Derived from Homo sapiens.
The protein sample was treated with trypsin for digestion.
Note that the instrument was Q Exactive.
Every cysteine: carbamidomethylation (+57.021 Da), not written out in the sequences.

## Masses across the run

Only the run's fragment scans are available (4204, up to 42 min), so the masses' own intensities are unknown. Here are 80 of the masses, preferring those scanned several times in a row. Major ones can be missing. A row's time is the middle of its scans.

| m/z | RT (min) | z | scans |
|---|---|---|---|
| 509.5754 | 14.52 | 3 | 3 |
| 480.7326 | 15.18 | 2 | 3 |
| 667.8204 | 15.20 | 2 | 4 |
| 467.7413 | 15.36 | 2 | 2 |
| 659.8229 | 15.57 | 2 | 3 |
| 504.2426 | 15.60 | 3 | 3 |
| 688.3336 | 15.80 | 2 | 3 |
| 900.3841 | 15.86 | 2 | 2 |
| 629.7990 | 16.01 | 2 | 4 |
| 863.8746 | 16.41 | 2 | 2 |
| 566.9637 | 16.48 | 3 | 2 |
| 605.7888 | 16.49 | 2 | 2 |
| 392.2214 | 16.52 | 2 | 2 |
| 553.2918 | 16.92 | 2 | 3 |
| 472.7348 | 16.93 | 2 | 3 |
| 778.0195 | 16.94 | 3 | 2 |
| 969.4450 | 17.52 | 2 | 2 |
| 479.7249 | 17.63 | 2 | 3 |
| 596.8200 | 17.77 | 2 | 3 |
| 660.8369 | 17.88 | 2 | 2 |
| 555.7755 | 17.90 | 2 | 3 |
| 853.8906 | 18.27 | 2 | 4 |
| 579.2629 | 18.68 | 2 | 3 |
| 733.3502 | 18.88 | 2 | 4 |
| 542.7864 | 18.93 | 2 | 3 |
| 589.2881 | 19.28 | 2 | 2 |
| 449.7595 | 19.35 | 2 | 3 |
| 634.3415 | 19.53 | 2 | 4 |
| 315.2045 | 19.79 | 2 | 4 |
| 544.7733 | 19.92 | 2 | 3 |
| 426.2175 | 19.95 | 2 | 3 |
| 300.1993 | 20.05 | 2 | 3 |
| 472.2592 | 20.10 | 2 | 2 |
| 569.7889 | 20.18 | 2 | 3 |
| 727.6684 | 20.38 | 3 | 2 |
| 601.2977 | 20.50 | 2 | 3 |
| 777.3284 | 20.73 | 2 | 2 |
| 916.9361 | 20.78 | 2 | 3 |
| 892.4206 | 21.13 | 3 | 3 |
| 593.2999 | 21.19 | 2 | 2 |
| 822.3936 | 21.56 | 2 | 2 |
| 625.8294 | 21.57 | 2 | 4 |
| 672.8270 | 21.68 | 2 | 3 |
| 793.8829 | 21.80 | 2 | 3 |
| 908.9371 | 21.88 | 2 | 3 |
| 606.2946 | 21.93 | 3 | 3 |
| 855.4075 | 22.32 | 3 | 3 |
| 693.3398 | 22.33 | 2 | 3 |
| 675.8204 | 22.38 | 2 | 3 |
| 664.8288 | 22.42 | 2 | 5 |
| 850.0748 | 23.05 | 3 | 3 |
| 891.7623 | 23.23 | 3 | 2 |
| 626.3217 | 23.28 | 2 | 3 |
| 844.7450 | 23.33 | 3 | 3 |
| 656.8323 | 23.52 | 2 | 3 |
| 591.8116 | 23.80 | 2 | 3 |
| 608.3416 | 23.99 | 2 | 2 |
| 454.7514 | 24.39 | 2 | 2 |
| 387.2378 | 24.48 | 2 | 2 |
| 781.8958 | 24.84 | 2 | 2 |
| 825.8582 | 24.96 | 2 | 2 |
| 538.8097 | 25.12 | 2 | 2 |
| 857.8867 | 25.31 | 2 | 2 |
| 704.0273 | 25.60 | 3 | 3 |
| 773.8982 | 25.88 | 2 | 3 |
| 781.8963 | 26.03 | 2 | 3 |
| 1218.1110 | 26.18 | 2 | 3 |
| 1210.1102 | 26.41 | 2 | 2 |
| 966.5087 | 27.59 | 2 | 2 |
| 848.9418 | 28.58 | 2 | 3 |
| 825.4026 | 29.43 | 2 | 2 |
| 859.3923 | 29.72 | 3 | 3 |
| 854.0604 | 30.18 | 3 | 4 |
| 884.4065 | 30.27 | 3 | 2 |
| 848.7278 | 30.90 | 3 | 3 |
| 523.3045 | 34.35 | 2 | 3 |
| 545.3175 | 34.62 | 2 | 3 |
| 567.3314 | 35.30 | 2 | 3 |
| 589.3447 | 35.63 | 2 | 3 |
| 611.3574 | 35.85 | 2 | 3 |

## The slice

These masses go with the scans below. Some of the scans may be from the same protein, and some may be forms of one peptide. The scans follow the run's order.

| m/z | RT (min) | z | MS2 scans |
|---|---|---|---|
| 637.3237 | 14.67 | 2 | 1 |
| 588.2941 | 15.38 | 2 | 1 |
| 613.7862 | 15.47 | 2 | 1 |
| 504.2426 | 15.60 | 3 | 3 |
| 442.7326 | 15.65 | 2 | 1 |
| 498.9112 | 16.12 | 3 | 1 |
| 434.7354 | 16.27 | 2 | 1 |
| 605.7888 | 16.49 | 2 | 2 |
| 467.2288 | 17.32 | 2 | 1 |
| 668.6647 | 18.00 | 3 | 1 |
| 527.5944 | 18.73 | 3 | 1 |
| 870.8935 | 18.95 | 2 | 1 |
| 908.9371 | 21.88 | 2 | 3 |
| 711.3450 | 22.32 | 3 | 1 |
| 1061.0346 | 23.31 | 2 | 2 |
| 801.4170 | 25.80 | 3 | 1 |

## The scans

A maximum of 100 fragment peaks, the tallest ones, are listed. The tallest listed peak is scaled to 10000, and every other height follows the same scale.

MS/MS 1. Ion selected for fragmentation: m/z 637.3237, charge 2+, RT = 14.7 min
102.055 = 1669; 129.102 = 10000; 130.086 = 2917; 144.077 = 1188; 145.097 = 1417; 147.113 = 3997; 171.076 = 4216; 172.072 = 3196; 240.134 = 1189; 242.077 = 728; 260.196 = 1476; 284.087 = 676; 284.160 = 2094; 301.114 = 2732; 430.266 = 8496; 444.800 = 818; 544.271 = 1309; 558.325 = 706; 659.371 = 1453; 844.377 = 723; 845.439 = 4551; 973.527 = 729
Possible peptides:
  NGEKGETGAP[+15.9949]GLK (0.75)
From: Collagen alpha-1(III) chain (COL3A1, P02461), if the peptide is right
Marked peaks: immonium E (102.055), y1-H2O (129.102), y1-NH3 (130.086), a2 (144.077), y1 (147.113), P[+15.9949]G internal (171.076), b2 (172.072), y2 (260.196), b3-NH3 (284.087), P[+15.9949]GL internal (284.160), b3 (301.114), y4 (430.266), y6 (558.325), y7 (659.371), b9 (844.377), y9 (845.439), y10 (973.527)

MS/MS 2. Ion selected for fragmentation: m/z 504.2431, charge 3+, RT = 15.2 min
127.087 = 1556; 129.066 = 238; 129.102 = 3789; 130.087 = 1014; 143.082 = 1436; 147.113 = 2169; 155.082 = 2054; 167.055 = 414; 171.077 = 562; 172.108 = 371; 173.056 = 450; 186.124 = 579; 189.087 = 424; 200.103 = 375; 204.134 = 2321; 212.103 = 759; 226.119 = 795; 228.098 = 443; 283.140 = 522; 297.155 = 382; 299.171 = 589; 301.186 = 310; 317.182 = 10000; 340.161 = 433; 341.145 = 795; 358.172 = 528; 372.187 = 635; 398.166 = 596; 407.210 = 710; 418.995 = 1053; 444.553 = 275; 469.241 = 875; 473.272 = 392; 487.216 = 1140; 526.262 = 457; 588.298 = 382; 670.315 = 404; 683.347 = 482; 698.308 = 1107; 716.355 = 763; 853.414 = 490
Possible peptides:
  GDKGEPGGPGADGVP[+15.9949]GK (0.75)
From: Collagen alpha-1(III) chain (COL3A1, P02461), if the peptide is right
Marked peaks: PG-CO internal (127.087), GA internal (129.066), y1-H2O (129.102), y1-NH3 (130.087), y1 (147.113), PG internal (155.082), b4-NH3²⁺ (171.077), b2 (173.056), y2-H2O (186.124), y2 (204.134), PGG internal (212.103), PGA internal (226.119), b3-H2O (283.140), y3-H2O (299.171), y3 (317.182), b4-H2O (340.161), b4-NH3 (341.145), b4 (358.172), PGADG internal (398.166), y9²⁺ (407.210), y5 (473.272), b5 (487.216), y6 (588.298), a8 (670.315), b8 (698.308), y8 (716.355), y10-NH3 (853.414)

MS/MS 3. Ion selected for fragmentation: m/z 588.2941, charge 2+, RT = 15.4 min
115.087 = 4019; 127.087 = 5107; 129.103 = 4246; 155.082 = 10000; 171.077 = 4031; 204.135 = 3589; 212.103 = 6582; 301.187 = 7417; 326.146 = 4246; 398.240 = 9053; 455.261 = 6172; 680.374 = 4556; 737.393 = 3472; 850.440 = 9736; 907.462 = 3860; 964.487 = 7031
Possible peptides:
  GGPGGP[+15.9949]GPQGPPGK (0.90)
From: Collagen alpha-1(III) chain (COL3A1, P02461)
Marked peaks: GP-CO internal (127.087), y1-H2O (129.103), GP internal (155.082), GP[+15.9949] internal (171.077), y2 (204.135), b3 (212.103), y3 (301.187), b5 (326.146), y4 (398.240), y5 (455.261), y7 (680.374), y8 (737.393), y9 (850.440), y10 (907.462), y11 (964.487)

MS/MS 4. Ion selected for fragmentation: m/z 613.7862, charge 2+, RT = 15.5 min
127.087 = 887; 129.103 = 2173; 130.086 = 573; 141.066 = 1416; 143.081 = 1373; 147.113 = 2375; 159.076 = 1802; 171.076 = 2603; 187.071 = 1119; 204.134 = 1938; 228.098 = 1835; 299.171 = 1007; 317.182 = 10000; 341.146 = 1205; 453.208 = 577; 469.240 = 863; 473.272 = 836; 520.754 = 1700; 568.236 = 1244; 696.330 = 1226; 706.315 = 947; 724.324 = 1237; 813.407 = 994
Possible peptides:
  GEP[+15.9949]GGPGADGVP[+15.9949]GK (0.65)
From: Collagen alpha-1(III) chain (COL3A1, P02461), if the peptide is right
Marked peaks: y1-H2O (129.103), y1-NH3 (130.086), P[+15.9949]G-CO internal (143.081), y1 (147.113), a2 (159.076), P[+15.9949]G internal (171.076), b2 (187.071), y2 (204.134), P[+15.9949]GG internal (228.098), y3-H2O (299.171), y3 (317.182), PGAD internal (341.146), P[+15.9949]GGPGA internal (453.208), y5 (473.272), y12²⁺ (520.754), b7 (568.236), y9 (813.407)

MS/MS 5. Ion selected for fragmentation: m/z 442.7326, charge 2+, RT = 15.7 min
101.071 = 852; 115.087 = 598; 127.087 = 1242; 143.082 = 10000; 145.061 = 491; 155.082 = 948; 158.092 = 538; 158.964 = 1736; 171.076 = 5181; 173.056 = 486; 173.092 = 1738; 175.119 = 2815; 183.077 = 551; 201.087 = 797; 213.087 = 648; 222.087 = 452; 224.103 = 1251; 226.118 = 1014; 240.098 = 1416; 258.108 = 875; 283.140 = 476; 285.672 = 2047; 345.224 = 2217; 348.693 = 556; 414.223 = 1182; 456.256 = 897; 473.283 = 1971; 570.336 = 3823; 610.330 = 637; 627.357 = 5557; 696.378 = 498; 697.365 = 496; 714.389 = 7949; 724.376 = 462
Possible peptides:
  GP[+15.9949]SGPQGIR (0.90)
From: Collagen alpha-2(I) chain (COL1A2, P08123)
Marked peaks: immonium Q (101.071), GP-CO internal (127.087), a2 (143.082), SG internal (145.061), GP internal (155.082), y1-NH3 (158.092), b2 (171.076), P[+15.9949]S-CO internal (173.092), y1 (175.119), P[+15.9949]S-H2O internal (183.077), P[+15.9949]S internal (201.087), PQ internal (226.118), b3-H2O (240.098), b3 (258.108), GPQ internal (283.140), y5²⁺ (285.672), y3 (345.224), y7-H2O²⁺ (348.693), y8²⁺ (414.223), y4-NH3 (456.256), y4 (473.283), y5 (570.336), y6-NH3 (610.330), y6 (627.357), y7-H2O (696.378), y7-NH3 (697.365), y7 (714.389)

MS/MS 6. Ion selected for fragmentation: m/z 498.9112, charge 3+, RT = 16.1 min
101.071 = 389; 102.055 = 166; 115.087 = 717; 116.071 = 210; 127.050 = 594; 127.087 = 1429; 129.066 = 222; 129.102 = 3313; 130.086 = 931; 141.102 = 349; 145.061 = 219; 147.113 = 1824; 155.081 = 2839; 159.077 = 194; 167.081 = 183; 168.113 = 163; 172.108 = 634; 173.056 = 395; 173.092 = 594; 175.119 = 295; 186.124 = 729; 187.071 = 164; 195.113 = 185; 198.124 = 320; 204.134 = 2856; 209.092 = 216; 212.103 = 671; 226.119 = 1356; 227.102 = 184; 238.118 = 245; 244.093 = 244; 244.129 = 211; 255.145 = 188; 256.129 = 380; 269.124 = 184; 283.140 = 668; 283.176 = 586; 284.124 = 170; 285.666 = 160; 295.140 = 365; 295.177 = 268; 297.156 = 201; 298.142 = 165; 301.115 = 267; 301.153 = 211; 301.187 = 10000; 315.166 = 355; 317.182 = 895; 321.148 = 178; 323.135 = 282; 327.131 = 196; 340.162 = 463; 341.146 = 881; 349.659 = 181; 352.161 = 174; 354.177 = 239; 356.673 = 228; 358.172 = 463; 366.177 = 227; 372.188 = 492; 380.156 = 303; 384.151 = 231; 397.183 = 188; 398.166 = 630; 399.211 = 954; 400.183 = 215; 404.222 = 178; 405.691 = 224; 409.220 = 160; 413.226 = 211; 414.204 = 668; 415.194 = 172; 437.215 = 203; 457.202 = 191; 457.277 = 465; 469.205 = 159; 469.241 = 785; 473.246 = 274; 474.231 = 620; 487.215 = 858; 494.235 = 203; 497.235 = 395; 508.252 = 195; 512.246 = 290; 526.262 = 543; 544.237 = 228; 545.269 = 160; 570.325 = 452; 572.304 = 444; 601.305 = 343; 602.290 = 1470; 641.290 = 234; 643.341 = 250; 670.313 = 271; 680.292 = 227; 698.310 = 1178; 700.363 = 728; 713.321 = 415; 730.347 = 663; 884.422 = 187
Possible peptides:
  GDKGEPGGPGADGVPGK (0.99)
From: Collagen alpha-1(III) chain (COL3A1, P02461)
Marked peaks: GA-CO internal (101.071), immonium E (102.055), PG-CO internal (127.087), GA internal (129.066), y1-H2O (129.102), y1-NH3 (130.086), a2 (145.061), y1 (147.113), PG internal (155.081), GE-CO internal (159.077), b2 (173.056), y2-H2O (186.124), GE internal (187.071), y2 (204.134), EP-H2O internal (209.092), PGG internal (212.103), PGA internal (226.119), EP internal (227.102), GAD internal (244.093), DK internal (244.129), GGPG internal (269.124), b3-H2O (283.140), y3-H2O (283.176), b3-NH3 (284.124), KGE-H2O internal (297.156), GADG internal (301.115), b3 (301.153), y3 (301.187), KGE internal (315.166), b7²⁺ (321.148), b4-H2O (340.162), b4-NH3 (341.146), b8²⁺ (349.659), b4 (358.172), PGGPG internal (366.177), PGADG internal (398.166), y9²⁺ (399.211), PGGPGA internal (437.215), y5 (457.277), b5-H2O (469.205), b5 (487.215), PGADGV internal (497.235), y6 (572.304), b7 (641.290), y7 (643.341), a8 (670.313), b8 (698.310), y8 (700.363)

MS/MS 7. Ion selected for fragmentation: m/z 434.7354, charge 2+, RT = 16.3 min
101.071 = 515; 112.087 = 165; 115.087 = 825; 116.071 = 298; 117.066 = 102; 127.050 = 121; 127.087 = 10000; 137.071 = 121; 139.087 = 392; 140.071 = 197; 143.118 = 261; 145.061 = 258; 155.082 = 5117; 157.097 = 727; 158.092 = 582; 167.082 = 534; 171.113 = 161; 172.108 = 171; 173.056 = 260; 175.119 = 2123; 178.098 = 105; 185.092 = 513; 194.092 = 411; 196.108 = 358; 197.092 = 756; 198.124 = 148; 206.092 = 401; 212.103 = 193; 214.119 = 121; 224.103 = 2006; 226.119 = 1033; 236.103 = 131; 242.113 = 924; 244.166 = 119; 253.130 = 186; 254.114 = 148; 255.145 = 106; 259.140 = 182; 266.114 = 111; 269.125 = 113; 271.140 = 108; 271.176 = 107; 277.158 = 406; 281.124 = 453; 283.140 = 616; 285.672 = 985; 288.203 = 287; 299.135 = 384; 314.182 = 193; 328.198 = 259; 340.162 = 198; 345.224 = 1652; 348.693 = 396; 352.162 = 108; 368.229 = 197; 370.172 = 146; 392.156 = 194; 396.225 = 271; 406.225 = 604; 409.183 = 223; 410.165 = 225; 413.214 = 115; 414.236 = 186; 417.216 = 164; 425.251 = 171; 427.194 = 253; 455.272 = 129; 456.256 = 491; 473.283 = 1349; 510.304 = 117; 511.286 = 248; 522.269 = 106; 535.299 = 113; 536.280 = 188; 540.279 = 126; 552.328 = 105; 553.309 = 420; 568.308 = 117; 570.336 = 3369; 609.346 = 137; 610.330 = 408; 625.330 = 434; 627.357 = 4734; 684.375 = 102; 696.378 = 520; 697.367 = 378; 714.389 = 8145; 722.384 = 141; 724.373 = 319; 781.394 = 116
Compared with scan 5, this peptide measures about 15.99 Da lighter. The peaks in common include that scan's y1, y3, y4, y5, y5²⁺, y6 and y7. Moved by the same mass, divided by the ion's charge: that scan's b2 to 155.082, b3 to 242.113, y8²⁺ to 406.225.
Possible peptides:
  GPSGPQGIR (0.99)
From: Collagen alpha-2(I) chain (COL1A2, P08123)
Marked peaks: immonium Q (101.071), immonium R-NH3 (112.087), SG-CO internal (117.066), SG-H2O internal (127.050), a2 (127.087), b2-H2O (137.071), GI-CO internal (143.118), SG internal (145.061), b2 (155.082), PS-CO internal (157.097), y1-NH3 (158.092), PS-H2O internal (167.082), GI internal (171.113), y1 (175.119), PS internal (185.092), PQ-CO internal (198.124), a3 (214.119), b3-H2O (224.103), PQ internal (226.119), b3 (242.113), a4 (271.140), y2-NH3 (271.176), y5-NH3²⁺ (277.158), b4-H2O (281.124), GPQ internal (283.140), y5²⁺ (285.672), y2 (288.203), b4 (299.135), y6²⁺ (314.182), y3-NH3 (328.198), GPQG internal (340.162), y3 (345.224), y7-H2O²⁺ (348.693), SGPQ internal (370.172), PQGI internal (396.225), y8²⁺ (406.225), y4-H2O (455.272), y4-NH3 (456.256), y4 (473.283), y5-NH3 (553.309), y5 (570.336), y6-NH3 (610.330), y6 (627.357), y7-H2O (696.378), y7-NH3 (697.367), y7 (714.389)

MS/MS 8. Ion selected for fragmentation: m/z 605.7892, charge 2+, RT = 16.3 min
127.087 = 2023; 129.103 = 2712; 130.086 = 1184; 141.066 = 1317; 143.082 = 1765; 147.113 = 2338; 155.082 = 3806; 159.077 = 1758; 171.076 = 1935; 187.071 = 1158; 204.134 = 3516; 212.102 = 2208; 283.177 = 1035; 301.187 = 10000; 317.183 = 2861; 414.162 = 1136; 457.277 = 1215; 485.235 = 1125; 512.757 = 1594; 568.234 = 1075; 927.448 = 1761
Possible peptides:
  GEPGGP[+15.9949]GADGVPGK (0.35)
  GEP[+15.9949]GGPGADGVPGK (0.25)
From: Collagen alpha-1(III) chain (COL3A1, P02461), if the peptide is right
Marked peaks, assuming the first: PG-CO internal (127.087), y1-H2O (129.103), y1-NH3 (130.086), GP[+15.9949]-CO internal (143.082), y1 (147.113), PG internal (155.082), a2 (159.077), GP[+15.9949] internal (171.076), b2 (187.071), y2 (204.134), PGG internal (212.102), y3-H2O (283.177), y3 (301.187), P[+15.9949]GADG internal (414.162), y5 (457.277), y12²⁺ (512.757), b7 (568.234), y11 (927.448)

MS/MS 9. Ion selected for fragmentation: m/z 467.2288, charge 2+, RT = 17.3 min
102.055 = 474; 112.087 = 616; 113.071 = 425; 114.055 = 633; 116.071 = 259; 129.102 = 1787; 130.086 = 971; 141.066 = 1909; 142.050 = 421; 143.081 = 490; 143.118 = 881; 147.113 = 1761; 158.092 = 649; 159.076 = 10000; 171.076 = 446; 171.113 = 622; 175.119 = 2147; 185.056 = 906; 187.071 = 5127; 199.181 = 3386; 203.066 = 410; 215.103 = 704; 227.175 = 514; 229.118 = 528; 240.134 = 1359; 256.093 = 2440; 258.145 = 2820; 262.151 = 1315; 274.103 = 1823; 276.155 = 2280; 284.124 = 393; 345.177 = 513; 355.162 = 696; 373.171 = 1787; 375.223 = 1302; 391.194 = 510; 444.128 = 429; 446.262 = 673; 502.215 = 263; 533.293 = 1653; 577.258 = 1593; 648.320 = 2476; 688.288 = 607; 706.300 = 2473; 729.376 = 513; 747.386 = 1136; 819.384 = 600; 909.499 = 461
Possible peptides:
  DAVDSAVEK (0.99)
From: Stromelysin-1 (MMP3, P08254)
Marked peaks: immonium E (102.055), y1-H2O (129.102), y1-NH3 (130.086), AV-CO internal (143.118), y1 (147.113), a2 (159.076), AV internal (171.113), DS-H2O internal (185.056), b2 (187.071), DS internal (203.066), VD internal (215.103), VE internal (229.118), DSA-H2O internal (256.093), a3 (258.145), DSA internal (274.103), y2 (276.155), AVDS internal (373.171), y3 (375.223), y4 (446.262), y5 (533.293), y6 (648.320), y7-H2O (729.376), y7 (747.386)

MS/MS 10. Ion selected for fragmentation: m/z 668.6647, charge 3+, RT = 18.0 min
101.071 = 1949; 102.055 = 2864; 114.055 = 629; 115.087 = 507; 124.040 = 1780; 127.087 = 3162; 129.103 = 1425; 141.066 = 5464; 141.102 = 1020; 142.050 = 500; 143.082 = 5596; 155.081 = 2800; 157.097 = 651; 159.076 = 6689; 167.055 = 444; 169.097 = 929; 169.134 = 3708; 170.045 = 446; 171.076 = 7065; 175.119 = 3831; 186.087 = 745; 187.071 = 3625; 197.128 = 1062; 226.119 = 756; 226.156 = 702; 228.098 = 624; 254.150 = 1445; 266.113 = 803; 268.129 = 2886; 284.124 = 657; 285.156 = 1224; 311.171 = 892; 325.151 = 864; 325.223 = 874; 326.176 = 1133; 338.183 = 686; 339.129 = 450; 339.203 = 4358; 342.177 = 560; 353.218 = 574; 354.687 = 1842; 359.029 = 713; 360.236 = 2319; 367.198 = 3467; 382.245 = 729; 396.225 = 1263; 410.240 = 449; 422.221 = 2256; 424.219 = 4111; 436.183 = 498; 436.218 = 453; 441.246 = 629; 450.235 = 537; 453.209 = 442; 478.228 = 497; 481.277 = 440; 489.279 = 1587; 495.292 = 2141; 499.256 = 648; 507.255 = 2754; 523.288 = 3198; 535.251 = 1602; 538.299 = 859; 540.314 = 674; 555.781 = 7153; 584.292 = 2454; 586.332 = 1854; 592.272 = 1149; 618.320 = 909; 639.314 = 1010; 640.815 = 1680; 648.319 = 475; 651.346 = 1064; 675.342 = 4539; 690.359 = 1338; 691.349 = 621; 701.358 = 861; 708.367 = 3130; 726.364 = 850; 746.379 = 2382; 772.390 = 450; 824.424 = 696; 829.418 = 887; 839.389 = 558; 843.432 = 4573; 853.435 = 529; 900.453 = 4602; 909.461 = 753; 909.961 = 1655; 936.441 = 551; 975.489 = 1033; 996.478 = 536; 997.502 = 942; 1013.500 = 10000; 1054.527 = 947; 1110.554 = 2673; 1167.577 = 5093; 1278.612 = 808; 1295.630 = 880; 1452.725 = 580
Possible peptides:
  GEP[+15.9949]GPVGVQGPP[+15.9949]GPAGEEGKR (0.70)
From: Collagen alpha-1(I) chain (COL1A1, P02452), if the peptide is right
Marked peaks: immonium Q (101.071), immonium E (102.055), GP-CO internal (127.087), VG-CO internal (129.103), PA-CO internal (141.102), P[+15.9949]G-CO internal (143.082), GP internal (155.081), VG internal (157.097), a2 (159.076), PA internal (169.097), PV-CO internal (169.134), P[+15.9949]G internal (171.076), y1 (175.119), QG internal (186.087), b2 (187.071), PV internal (197.128), GPA internal (226.119), GPV internal (254.150), P[+15.9949]GP internal (268.129), GVQ internal (285.156), GPVG internal (311.171), GPP[+15.9949]G internal (325.151), b4-H2O (339.129), GVQG internal (342.177), PVGV internal (353.218), y3 (360.236), P[+15.9949]GPV internal (367.198), y8²⁺ (422.221), P[+15.9949]GPVG internal (424.219), b5-H2O (436.183), PP[+15.9949]GPA internal (436.218), PVGVQ internal (481.277), y4 (489.279), y10²⁺ (507.255), P[+15.9949]GPVGV internal (523.288), b6-H2O (535.251), PVGVQG internal (538.299), y11²⁺ (555.781), y12²⁺ (584.292), b7-H2O (592.272), y5 (618.320), y13-H2O²⁺ (639.314), y13²⁺ (648.319), y6 (675.342), y15²⁺ (726.364), y7 (746.379), y17²⁺ (824.424), y8 (843.432), y9 (900.453), y19²⁺ (909.461), y10-NH3 (996.478), y10 (1013.500), y11 (1110.554), y12 (1167.577), y13-NH3 (1278.612), y13 (1295.630)

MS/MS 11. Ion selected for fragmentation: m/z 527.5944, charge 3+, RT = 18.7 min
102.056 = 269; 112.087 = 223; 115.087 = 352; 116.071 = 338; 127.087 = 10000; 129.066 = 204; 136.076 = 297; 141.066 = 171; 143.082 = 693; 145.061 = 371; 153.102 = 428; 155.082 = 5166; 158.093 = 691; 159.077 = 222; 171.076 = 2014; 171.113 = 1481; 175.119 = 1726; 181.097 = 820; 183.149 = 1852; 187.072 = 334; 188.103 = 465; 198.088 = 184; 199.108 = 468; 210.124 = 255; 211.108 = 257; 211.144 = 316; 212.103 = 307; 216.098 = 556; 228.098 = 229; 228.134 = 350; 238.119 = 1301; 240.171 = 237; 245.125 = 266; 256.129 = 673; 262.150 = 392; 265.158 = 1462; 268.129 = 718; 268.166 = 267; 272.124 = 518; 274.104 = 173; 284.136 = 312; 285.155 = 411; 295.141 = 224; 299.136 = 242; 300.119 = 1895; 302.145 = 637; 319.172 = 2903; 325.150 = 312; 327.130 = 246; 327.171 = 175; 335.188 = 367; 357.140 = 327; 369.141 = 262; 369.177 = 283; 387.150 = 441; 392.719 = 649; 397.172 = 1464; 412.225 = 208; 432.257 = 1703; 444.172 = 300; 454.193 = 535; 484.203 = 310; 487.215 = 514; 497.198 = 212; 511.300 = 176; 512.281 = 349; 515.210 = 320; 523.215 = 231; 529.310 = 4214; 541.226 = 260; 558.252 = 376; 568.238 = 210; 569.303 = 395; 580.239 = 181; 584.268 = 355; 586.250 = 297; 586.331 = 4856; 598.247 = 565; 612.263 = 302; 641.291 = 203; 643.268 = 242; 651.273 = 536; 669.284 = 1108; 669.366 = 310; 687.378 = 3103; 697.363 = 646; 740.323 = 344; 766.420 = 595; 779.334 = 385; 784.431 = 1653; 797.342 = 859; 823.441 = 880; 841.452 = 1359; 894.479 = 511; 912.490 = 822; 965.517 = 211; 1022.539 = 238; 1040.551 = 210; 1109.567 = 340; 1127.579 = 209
Possible peptides:
  GPP[+15.9949]GESGAAGPTGPIGSR (0.65)
  GP[+15.9949]PGESGAAGPTGPIGSR (0.05)
From: Collagen alpha-2(I) chain (COL1A2, P08123), if the peptide is right
Marked peaks, assuming the first: immonium E (102.056), immonium R-NH3 (112.087), AA-CO internal (115.087), a2 (127.087), GA internal (129.066), TG-H2O internal (141.066), AA internal (143.082), SG internal (145.061), b2 (155.082), y1-NH3 (158.093), TG internal (159.077), P[+15.9949]G internal (171.076), IG internal (171.113), y1 (175.119), PT-H2O internal (181.097), PI-CO internal (183.149), GE internal (187.072), SGA-H2O internal (198.088), PT internal (199.108), PP[+15.9949] internal (211.108), PI internal (211.144), SGA internal (216.098), GPT-H2O internal (238.119), y2-NH3 (245.125), GPT internal (256.129), y2 (262.150), y5²⁺ (265.158), b3 (268.129), GPI internal (268.166), GES internal (274.104), y6-NH3²⁺ (285.155), P[+15.9949]GE internal (300.119), y3-NH3 (302.145), y3 (319.172), b4 (325.150), y7-H2O²⁺ (335.188), P[+15.9949]GES internal (387.150), y8²⁺ (392.719), PP[+15.9949]GE internal (397.172), y9-H2O²⁺ (412.225), y4 (432.257), P[+15.9949]GESG internal (444.172), b5 (454.193), PP[+15.9949]GES internal (484.203), y5-H2O (511.300), y5-NH3 (512.281), P[+15.9949]GESGA internal (515.210), b6-H2O (523.215), y5 (529.310), b6 (541.226), y6-NH3 (569.303), b7-H2O (580.239), y6 (586.331), b7 (598.247), a8 (641.291), b8-H2O (651.273), b8 (669.284), y7-H2O (669.366), y7 (687.378), b9 (740.323), y8-H2O (766.420), b10-H2O (779.334), y8 (784.431), b10 (797.342), y9-H2O (823.441), y9 (841.452), y10-H2O (894.479), y10 (912.490), y11-H2O (965.517), y12-H2O (1022.539), y12 (1040.551), y13-H2O (1109.567), y13 (1127.579)

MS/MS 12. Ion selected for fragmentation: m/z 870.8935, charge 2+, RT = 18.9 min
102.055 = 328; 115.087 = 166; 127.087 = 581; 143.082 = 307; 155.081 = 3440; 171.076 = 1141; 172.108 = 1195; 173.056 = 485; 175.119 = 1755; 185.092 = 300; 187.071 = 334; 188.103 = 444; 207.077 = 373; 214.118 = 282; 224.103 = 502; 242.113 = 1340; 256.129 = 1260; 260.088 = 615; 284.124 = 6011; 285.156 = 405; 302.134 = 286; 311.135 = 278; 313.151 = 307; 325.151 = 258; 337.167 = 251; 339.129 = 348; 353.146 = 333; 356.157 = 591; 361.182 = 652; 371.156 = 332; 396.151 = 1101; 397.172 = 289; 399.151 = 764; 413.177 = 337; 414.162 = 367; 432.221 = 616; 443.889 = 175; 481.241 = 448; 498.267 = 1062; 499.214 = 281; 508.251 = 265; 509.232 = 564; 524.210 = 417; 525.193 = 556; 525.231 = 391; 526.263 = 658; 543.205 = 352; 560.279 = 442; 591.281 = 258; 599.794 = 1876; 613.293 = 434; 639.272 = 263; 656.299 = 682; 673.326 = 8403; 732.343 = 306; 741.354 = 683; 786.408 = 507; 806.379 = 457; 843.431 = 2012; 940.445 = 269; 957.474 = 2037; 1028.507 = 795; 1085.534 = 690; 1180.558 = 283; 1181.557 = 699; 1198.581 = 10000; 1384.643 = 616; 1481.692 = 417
Possible peptides:
  DGSPGEP[+15.9949]GANGLP[+15.9949]GAAGER (0.90)
From: Collagen alpha-1(III) chain (COL3A1, P02461)
Marked peaks: immonium E (102.055), AA-CO internal (115.087), PG-CO internal (127.087), AA internal (143.082), PG internal (155.081), P[+15.9949]G internal (171.076), b2 (173.056), y1 (175.119), SP internal (185.092), GE internal (187.071), GSP-H2O internal (224.103), GSP internal (242.113), b3 (260.088), PGE internal (284.124), NGL internal (285.156), P[+15.9949]GAA internal (313.151), b4-H2O (339.129), P[+15.9949]GAN internal (356.157), y3 (361.182), SPGE internal (371.156), b5-H2O (396.151), PGEP[+15.9949] internal (397.172), P[+15.9949]GANG internal (413.177), b5 (414.162), y4 (432.221), P[+15.9949]GAAGE internal (499.214), b6-H2O (525.193), PGEP[+15.9949]GA internal (525.231), P[+15.9949]GANGL internal (526.263), b6 (543.205), y6 (560.279), y13-NH3²⁺ (591.281), y13²⁺ (599.794), y7-NH3 (656.299), y7 (673.326), y16-H2O²⁺ (732.343), y16²⁺ (741.354), y8 (786.408), y9 (843.431), y10-NH3 (940.445), y10 (957.474), y11 (1028.507), y12 (1085.534), y13-NH3 (1181.557), y13 (1198.581), y15 (1384.643), y16 (1481.692)

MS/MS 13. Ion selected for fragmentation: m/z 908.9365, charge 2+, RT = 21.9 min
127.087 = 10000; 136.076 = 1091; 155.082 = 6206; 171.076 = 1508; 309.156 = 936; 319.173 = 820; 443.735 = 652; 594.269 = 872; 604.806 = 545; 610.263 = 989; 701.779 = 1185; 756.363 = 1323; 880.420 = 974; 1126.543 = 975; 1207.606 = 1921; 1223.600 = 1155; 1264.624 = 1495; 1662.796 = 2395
Possible peptides:
  GPP[+15.9949]GPMGPP[+15.9949]GLAGPPGESGR (0.15)
  GPPGPM[+15.9949]GPP[+15.9949]GLAGPPGESGR (0.10)
  GPPGP[+15.9949]MGPP[+15.9949]GLAGPPGESGR (0.10)
From: Collagen alpha-1(I) chain (COL1A1, P02452), if the peptide is right
Marked peaks, assuming the first: a2 (127.087), b2 (155.082), P[+15.9949]G internal (171.076), GPPG internal (309.156), y3 (319.173), b7 (610.263), y8 (756.363), y19²⁺ (880.420), y13 (1207.606), y14 (1264.624), y18 (1662.796)

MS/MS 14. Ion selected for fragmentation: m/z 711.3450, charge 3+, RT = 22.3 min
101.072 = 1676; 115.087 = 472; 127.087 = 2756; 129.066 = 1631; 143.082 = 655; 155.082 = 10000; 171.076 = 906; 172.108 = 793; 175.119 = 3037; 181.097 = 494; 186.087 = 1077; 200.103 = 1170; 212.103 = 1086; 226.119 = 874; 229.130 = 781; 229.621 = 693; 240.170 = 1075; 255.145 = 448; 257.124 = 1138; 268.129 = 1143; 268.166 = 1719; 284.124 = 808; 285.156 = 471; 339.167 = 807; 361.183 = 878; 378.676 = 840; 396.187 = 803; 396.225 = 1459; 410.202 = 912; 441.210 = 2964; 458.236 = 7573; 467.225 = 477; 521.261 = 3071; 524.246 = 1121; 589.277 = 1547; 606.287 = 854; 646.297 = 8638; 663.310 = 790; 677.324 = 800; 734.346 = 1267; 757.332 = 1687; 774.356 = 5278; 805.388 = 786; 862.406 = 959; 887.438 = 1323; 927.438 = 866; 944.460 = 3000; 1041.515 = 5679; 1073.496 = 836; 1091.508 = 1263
Possible peptides:
  GAAGPP[+15.9949]GPP[+15.9949]GAAGTPGLQGMPGER (0.65)
From: Collagen alpha-1(III) chain (COL3A1, P02461), if the peptide is right
Marked peaks: a2 (101.072), AA-CO internal (115.087), GP-CO internal (127.087), b2 (129.066), AA internal (143.082), GP internal (155.082), P[+15.9949]G internal (171.076), a3 (172.108), y1 (175.119), y3²⁺ (181.097), QG internal (186.087), b3 (200.103), AGP internal (226.119), a4 (229.130), y4²⁺ (229.621), b4 (257.124), GPP[+15.9949] internal (268.129), PGL internal (268.166), PGE internal (284.124), AGPP[+15.9949] internal (339.167), y3 (361.183), y7-H2O²⁺ (378.676), PGLQ internal (396.225), PP[+15.9949]GAA internal (410.202), y4-NH3 (441.210), y4 (458.236), b6 (467.225), y10²⁺ (521.261), b7 (524.246), y5 (589.277), y6 (646.297), b9 (734.346), y7-NH3 (757.332), y7 (774.356), b11 (862.406), y8 (887.438), y9-NH3 (927.438), y9 (944.460), y10 (1041.515), b14-H2O (1073.496), b14 (1091.508)

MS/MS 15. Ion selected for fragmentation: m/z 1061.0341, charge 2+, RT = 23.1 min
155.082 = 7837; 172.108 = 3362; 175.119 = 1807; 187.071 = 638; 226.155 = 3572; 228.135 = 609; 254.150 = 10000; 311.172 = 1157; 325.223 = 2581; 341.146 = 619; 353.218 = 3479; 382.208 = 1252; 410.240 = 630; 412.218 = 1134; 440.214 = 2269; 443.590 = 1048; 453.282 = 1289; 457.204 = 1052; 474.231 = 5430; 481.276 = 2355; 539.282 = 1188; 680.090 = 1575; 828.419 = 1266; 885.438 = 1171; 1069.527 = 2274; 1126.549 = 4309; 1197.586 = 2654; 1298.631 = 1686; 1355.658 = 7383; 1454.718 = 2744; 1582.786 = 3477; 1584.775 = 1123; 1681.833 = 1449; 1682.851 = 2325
Possible peptides:
  GEPGVVGAVGTAGPSGPSGLP[+15.9949]GER (0.70)
From: Collagen alpha-2(I) chain (COL1A2, P08123), if the peptide is right
Marked peaks: PG internal (155.082), y1 (175.119), b2 (187.071), VGA internal (228.135), PGV internal (254.150), b4 (341.146), PGVV internal (353.218), PGVVG internal (410.240), a5 (412.218), b5 (440.214), y4-NH3 (457.204), y4 (474.231), PGVVGA internal (481.276), b6 (539.282), y8 (828.419), y9 (885.438), y11 (1069.527), y12 (1126.549), y13 (1197.586), y14 (1298.631), y15 (1355.658), y16 (1454.718), y18 (1582.786)

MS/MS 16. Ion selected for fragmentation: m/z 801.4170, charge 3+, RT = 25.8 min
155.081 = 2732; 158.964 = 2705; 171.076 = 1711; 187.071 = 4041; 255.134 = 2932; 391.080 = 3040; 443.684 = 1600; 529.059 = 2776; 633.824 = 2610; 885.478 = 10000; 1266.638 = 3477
Possible peptides:
  GEVGLP[+15.9949]GLSGPVGPP[+15.9949]GNPGANGLTGAK (0.35)
From: Collagen alpha-2(I) chain (COL1A2, P08123), if the peptide is right
Marked peaks: GP internal (155.081), P[+15.9949]G internal (171.076), b2 (187.071), y14²⁺ (633.824), y10 (885.478), y14 (1266.638)

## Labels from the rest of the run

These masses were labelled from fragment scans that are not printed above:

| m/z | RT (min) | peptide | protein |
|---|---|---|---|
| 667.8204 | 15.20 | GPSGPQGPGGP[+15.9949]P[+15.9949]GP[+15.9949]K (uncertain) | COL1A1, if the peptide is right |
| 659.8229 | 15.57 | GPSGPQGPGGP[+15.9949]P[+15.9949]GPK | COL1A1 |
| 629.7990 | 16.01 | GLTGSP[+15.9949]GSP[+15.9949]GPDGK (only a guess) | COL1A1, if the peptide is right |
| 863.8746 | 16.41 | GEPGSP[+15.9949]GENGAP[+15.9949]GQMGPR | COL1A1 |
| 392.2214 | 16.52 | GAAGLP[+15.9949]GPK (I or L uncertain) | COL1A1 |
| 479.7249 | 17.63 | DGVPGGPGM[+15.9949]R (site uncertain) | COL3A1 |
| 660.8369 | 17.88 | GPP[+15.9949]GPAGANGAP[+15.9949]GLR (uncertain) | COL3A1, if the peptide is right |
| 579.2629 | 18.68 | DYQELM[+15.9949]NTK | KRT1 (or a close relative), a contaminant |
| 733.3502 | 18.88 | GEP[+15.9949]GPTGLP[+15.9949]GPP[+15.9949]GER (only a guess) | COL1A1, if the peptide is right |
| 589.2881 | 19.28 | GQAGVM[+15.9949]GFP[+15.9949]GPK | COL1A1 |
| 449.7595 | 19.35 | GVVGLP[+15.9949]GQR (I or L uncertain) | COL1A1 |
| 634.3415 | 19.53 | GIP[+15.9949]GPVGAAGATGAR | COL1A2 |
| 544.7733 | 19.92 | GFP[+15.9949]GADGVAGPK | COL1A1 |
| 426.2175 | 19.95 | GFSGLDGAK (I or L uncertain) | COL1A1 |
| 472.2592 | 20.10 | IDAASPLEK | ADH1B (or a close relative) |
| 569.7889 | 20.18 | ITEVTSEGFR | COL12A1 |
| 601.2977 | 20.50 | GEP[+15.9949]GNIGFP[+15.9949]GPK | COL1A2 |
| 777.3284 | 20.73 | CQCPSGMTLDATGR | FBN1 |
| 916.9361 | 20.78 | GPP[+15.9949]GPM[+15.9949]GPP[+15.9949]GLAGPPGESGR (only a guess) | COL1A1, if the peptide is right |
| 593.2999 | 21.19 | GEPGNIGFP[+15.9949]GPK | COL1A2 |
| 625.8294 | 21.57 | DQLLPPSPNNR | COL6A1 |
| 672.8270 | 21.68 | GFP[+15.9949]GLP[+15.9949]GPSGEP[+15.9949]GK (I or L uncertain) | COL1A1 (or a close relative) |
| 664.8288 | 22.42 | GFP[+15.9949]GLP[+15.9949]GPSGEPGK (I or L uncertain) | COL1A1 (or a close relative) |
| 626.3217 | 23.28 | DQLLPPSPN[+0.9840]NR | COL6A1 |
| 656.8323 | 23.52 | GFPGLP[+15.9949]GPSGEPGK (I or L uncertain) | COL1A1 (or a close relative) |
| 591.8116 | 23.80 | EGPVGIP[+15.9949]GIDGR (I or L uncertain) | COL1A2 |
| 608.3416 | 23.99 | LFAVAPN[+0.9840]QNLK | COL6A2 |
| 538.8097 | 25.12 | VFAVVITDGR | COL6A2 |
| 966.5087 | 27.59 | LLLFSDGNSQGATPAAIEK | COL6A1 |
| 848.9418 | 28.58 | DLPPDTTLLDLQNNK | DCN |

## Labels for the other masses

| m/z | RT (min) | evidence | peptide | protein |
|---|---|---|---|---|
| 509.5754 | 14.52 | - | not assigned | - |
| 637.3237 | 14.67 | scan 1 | NGEKGETGAP[+15.9949]GLK (uncertain) | COL3A1, if the peptide is right |
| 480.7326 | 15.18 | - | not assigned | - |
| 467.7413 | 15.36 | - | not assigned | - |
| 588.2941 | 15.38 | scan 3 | GGPGGP[+15.9949]GPQGPPGK | COL3A1 |
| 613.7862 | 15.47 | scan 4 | GEP[+15.9949]GGPGADGVP[+15.9949]GK (uncertain) | COL3A1, if the peptide is right |
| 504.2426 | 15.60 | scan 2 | GDKGEPGGPGADGVP[+15.9949]GK (uncertain) | COL3A1, if the peptide is right |
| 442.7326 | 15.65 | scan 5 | GP[+15.9949]SGPQGIR | COL1A2 |
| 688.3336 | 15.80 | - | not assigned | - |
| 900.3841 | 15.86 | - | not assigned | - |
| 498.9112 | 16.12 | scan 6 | GDKGEPGGPGADGVPGK | COL3A1 |
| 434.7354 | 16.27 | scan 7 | GPSGPQGIR | COL1A2 |
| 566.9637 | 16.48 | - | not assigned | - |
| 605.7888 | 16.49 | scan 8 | GEPGGP[+15.9949]GADGVPGK (only a guess) | COL3A1, if the peptide is right |
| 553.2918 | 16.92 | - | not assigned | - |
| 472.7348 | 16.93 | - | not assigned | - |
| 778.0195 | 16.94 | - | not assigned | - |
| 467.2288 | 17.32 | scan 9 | DAVDSAVEK | MMP3 |
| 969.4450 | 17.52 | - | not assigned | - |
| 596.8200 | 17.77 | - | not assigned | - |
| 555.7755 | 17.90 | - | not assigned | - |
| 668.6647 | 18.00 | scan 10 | GEP[+15.9949]GPVGVQGPP[+15.9949]GPAGEEGKR (uncertain) | COL1A1, if the peptide is right |
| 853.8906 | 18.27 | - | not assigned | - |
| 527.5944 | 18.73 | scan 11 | GPP[+15.9949]GESGAAGPTGPIGSR (uncertain) | COL1A2, if the peptide is right |
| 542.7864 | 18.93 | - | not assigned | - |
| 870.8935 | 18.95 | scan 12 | DGSPGEP[+15.9949]GANGLP[+15.9949]GAAGER | COL3A1 |
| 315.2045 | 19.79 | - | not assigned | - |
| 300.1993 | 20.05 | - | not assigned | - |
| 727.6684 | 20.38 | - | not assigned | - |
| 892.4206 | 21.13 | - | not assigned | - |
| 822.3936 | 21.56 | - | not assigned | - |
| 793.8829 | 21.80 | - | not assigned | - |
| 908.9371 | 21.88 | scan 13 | GPP[+15.9949]GPMGPP[+15.9949]GLAGPPGESGR (only a guess) | COL1A1, if the peptide is right |
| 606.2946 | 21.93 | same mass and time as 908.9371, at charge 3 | GPP[+15.9949]GPMGPP[+15.9949]GLAGPPGESGR (only a guess) | COL1A1, if the peptide is right |
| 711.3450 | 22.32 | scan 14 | GAAGPP[+15.9949]GPP[+15.9949]GAAGTPGLQGMPGER (uncertain) | COL3A1, if the peptide is right |
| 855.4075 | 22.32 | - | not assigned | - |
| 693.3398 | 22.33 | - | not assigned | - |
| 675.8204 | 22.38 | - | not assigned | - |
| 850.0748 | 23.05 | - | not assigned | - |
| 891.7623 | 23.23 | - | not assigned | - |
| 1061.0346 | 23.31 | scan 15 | GEPGVVGAVGTAGPSGPSGLP[+15.9949]GER (uncertain) | COL1A2, if the peptide is right |
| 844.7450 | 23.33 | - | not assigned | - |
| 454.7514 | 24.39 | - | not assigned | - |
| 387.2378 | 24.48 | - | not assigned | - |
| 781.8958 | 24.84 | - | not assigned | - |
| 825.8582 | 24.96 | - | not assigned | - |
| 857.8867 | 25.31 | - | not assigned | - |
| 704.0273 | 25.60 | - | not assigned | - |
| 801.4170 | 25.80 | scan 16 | GEVGLP[+15.9949]GLSGPVGPP[+15.9949]GNPGANGLTGAK (only a guess) | COL1A2, if the peptide is right |
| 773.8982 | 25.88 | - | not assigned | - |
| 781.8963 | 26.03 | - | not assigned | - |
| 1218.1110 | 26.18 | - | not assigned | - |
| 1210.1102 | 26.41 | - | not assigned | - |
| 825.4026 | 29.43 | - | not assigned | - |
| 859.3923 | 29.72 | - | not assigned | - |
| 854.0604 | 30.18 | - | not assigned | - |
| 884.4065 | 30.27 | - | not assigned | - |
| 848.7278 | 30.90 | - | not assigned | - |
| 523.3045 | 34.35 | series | probably a PEG-type polymer or detergent, one of a series with steps of C2H4O | - |
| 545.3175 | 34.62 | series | probably a PEG-type polymer or detergent, one of a series with steps of C2H4O | - |
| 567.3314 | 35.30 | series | probably a PEG-type polymer or detergent, one of a series with steps of C2H4O | - |
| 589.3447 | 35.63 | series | probably a PEG-type polymer or detergent, one of a series with steps of C2H4O | - |
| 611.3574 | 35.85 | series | probably a PEG-type polymer or detergent, one of a series with steps of C2H4O | - |

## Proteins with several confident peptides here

- Scans 3, 6 and 12: 3 peptides of Collagen alpha-1(III) chain (COL3A1, P02461). These scans cover residues 467-485, 597-610 and 741-757 of its 1466 residues. Scans 1, 2, 4, 8 and 14 may belong here too.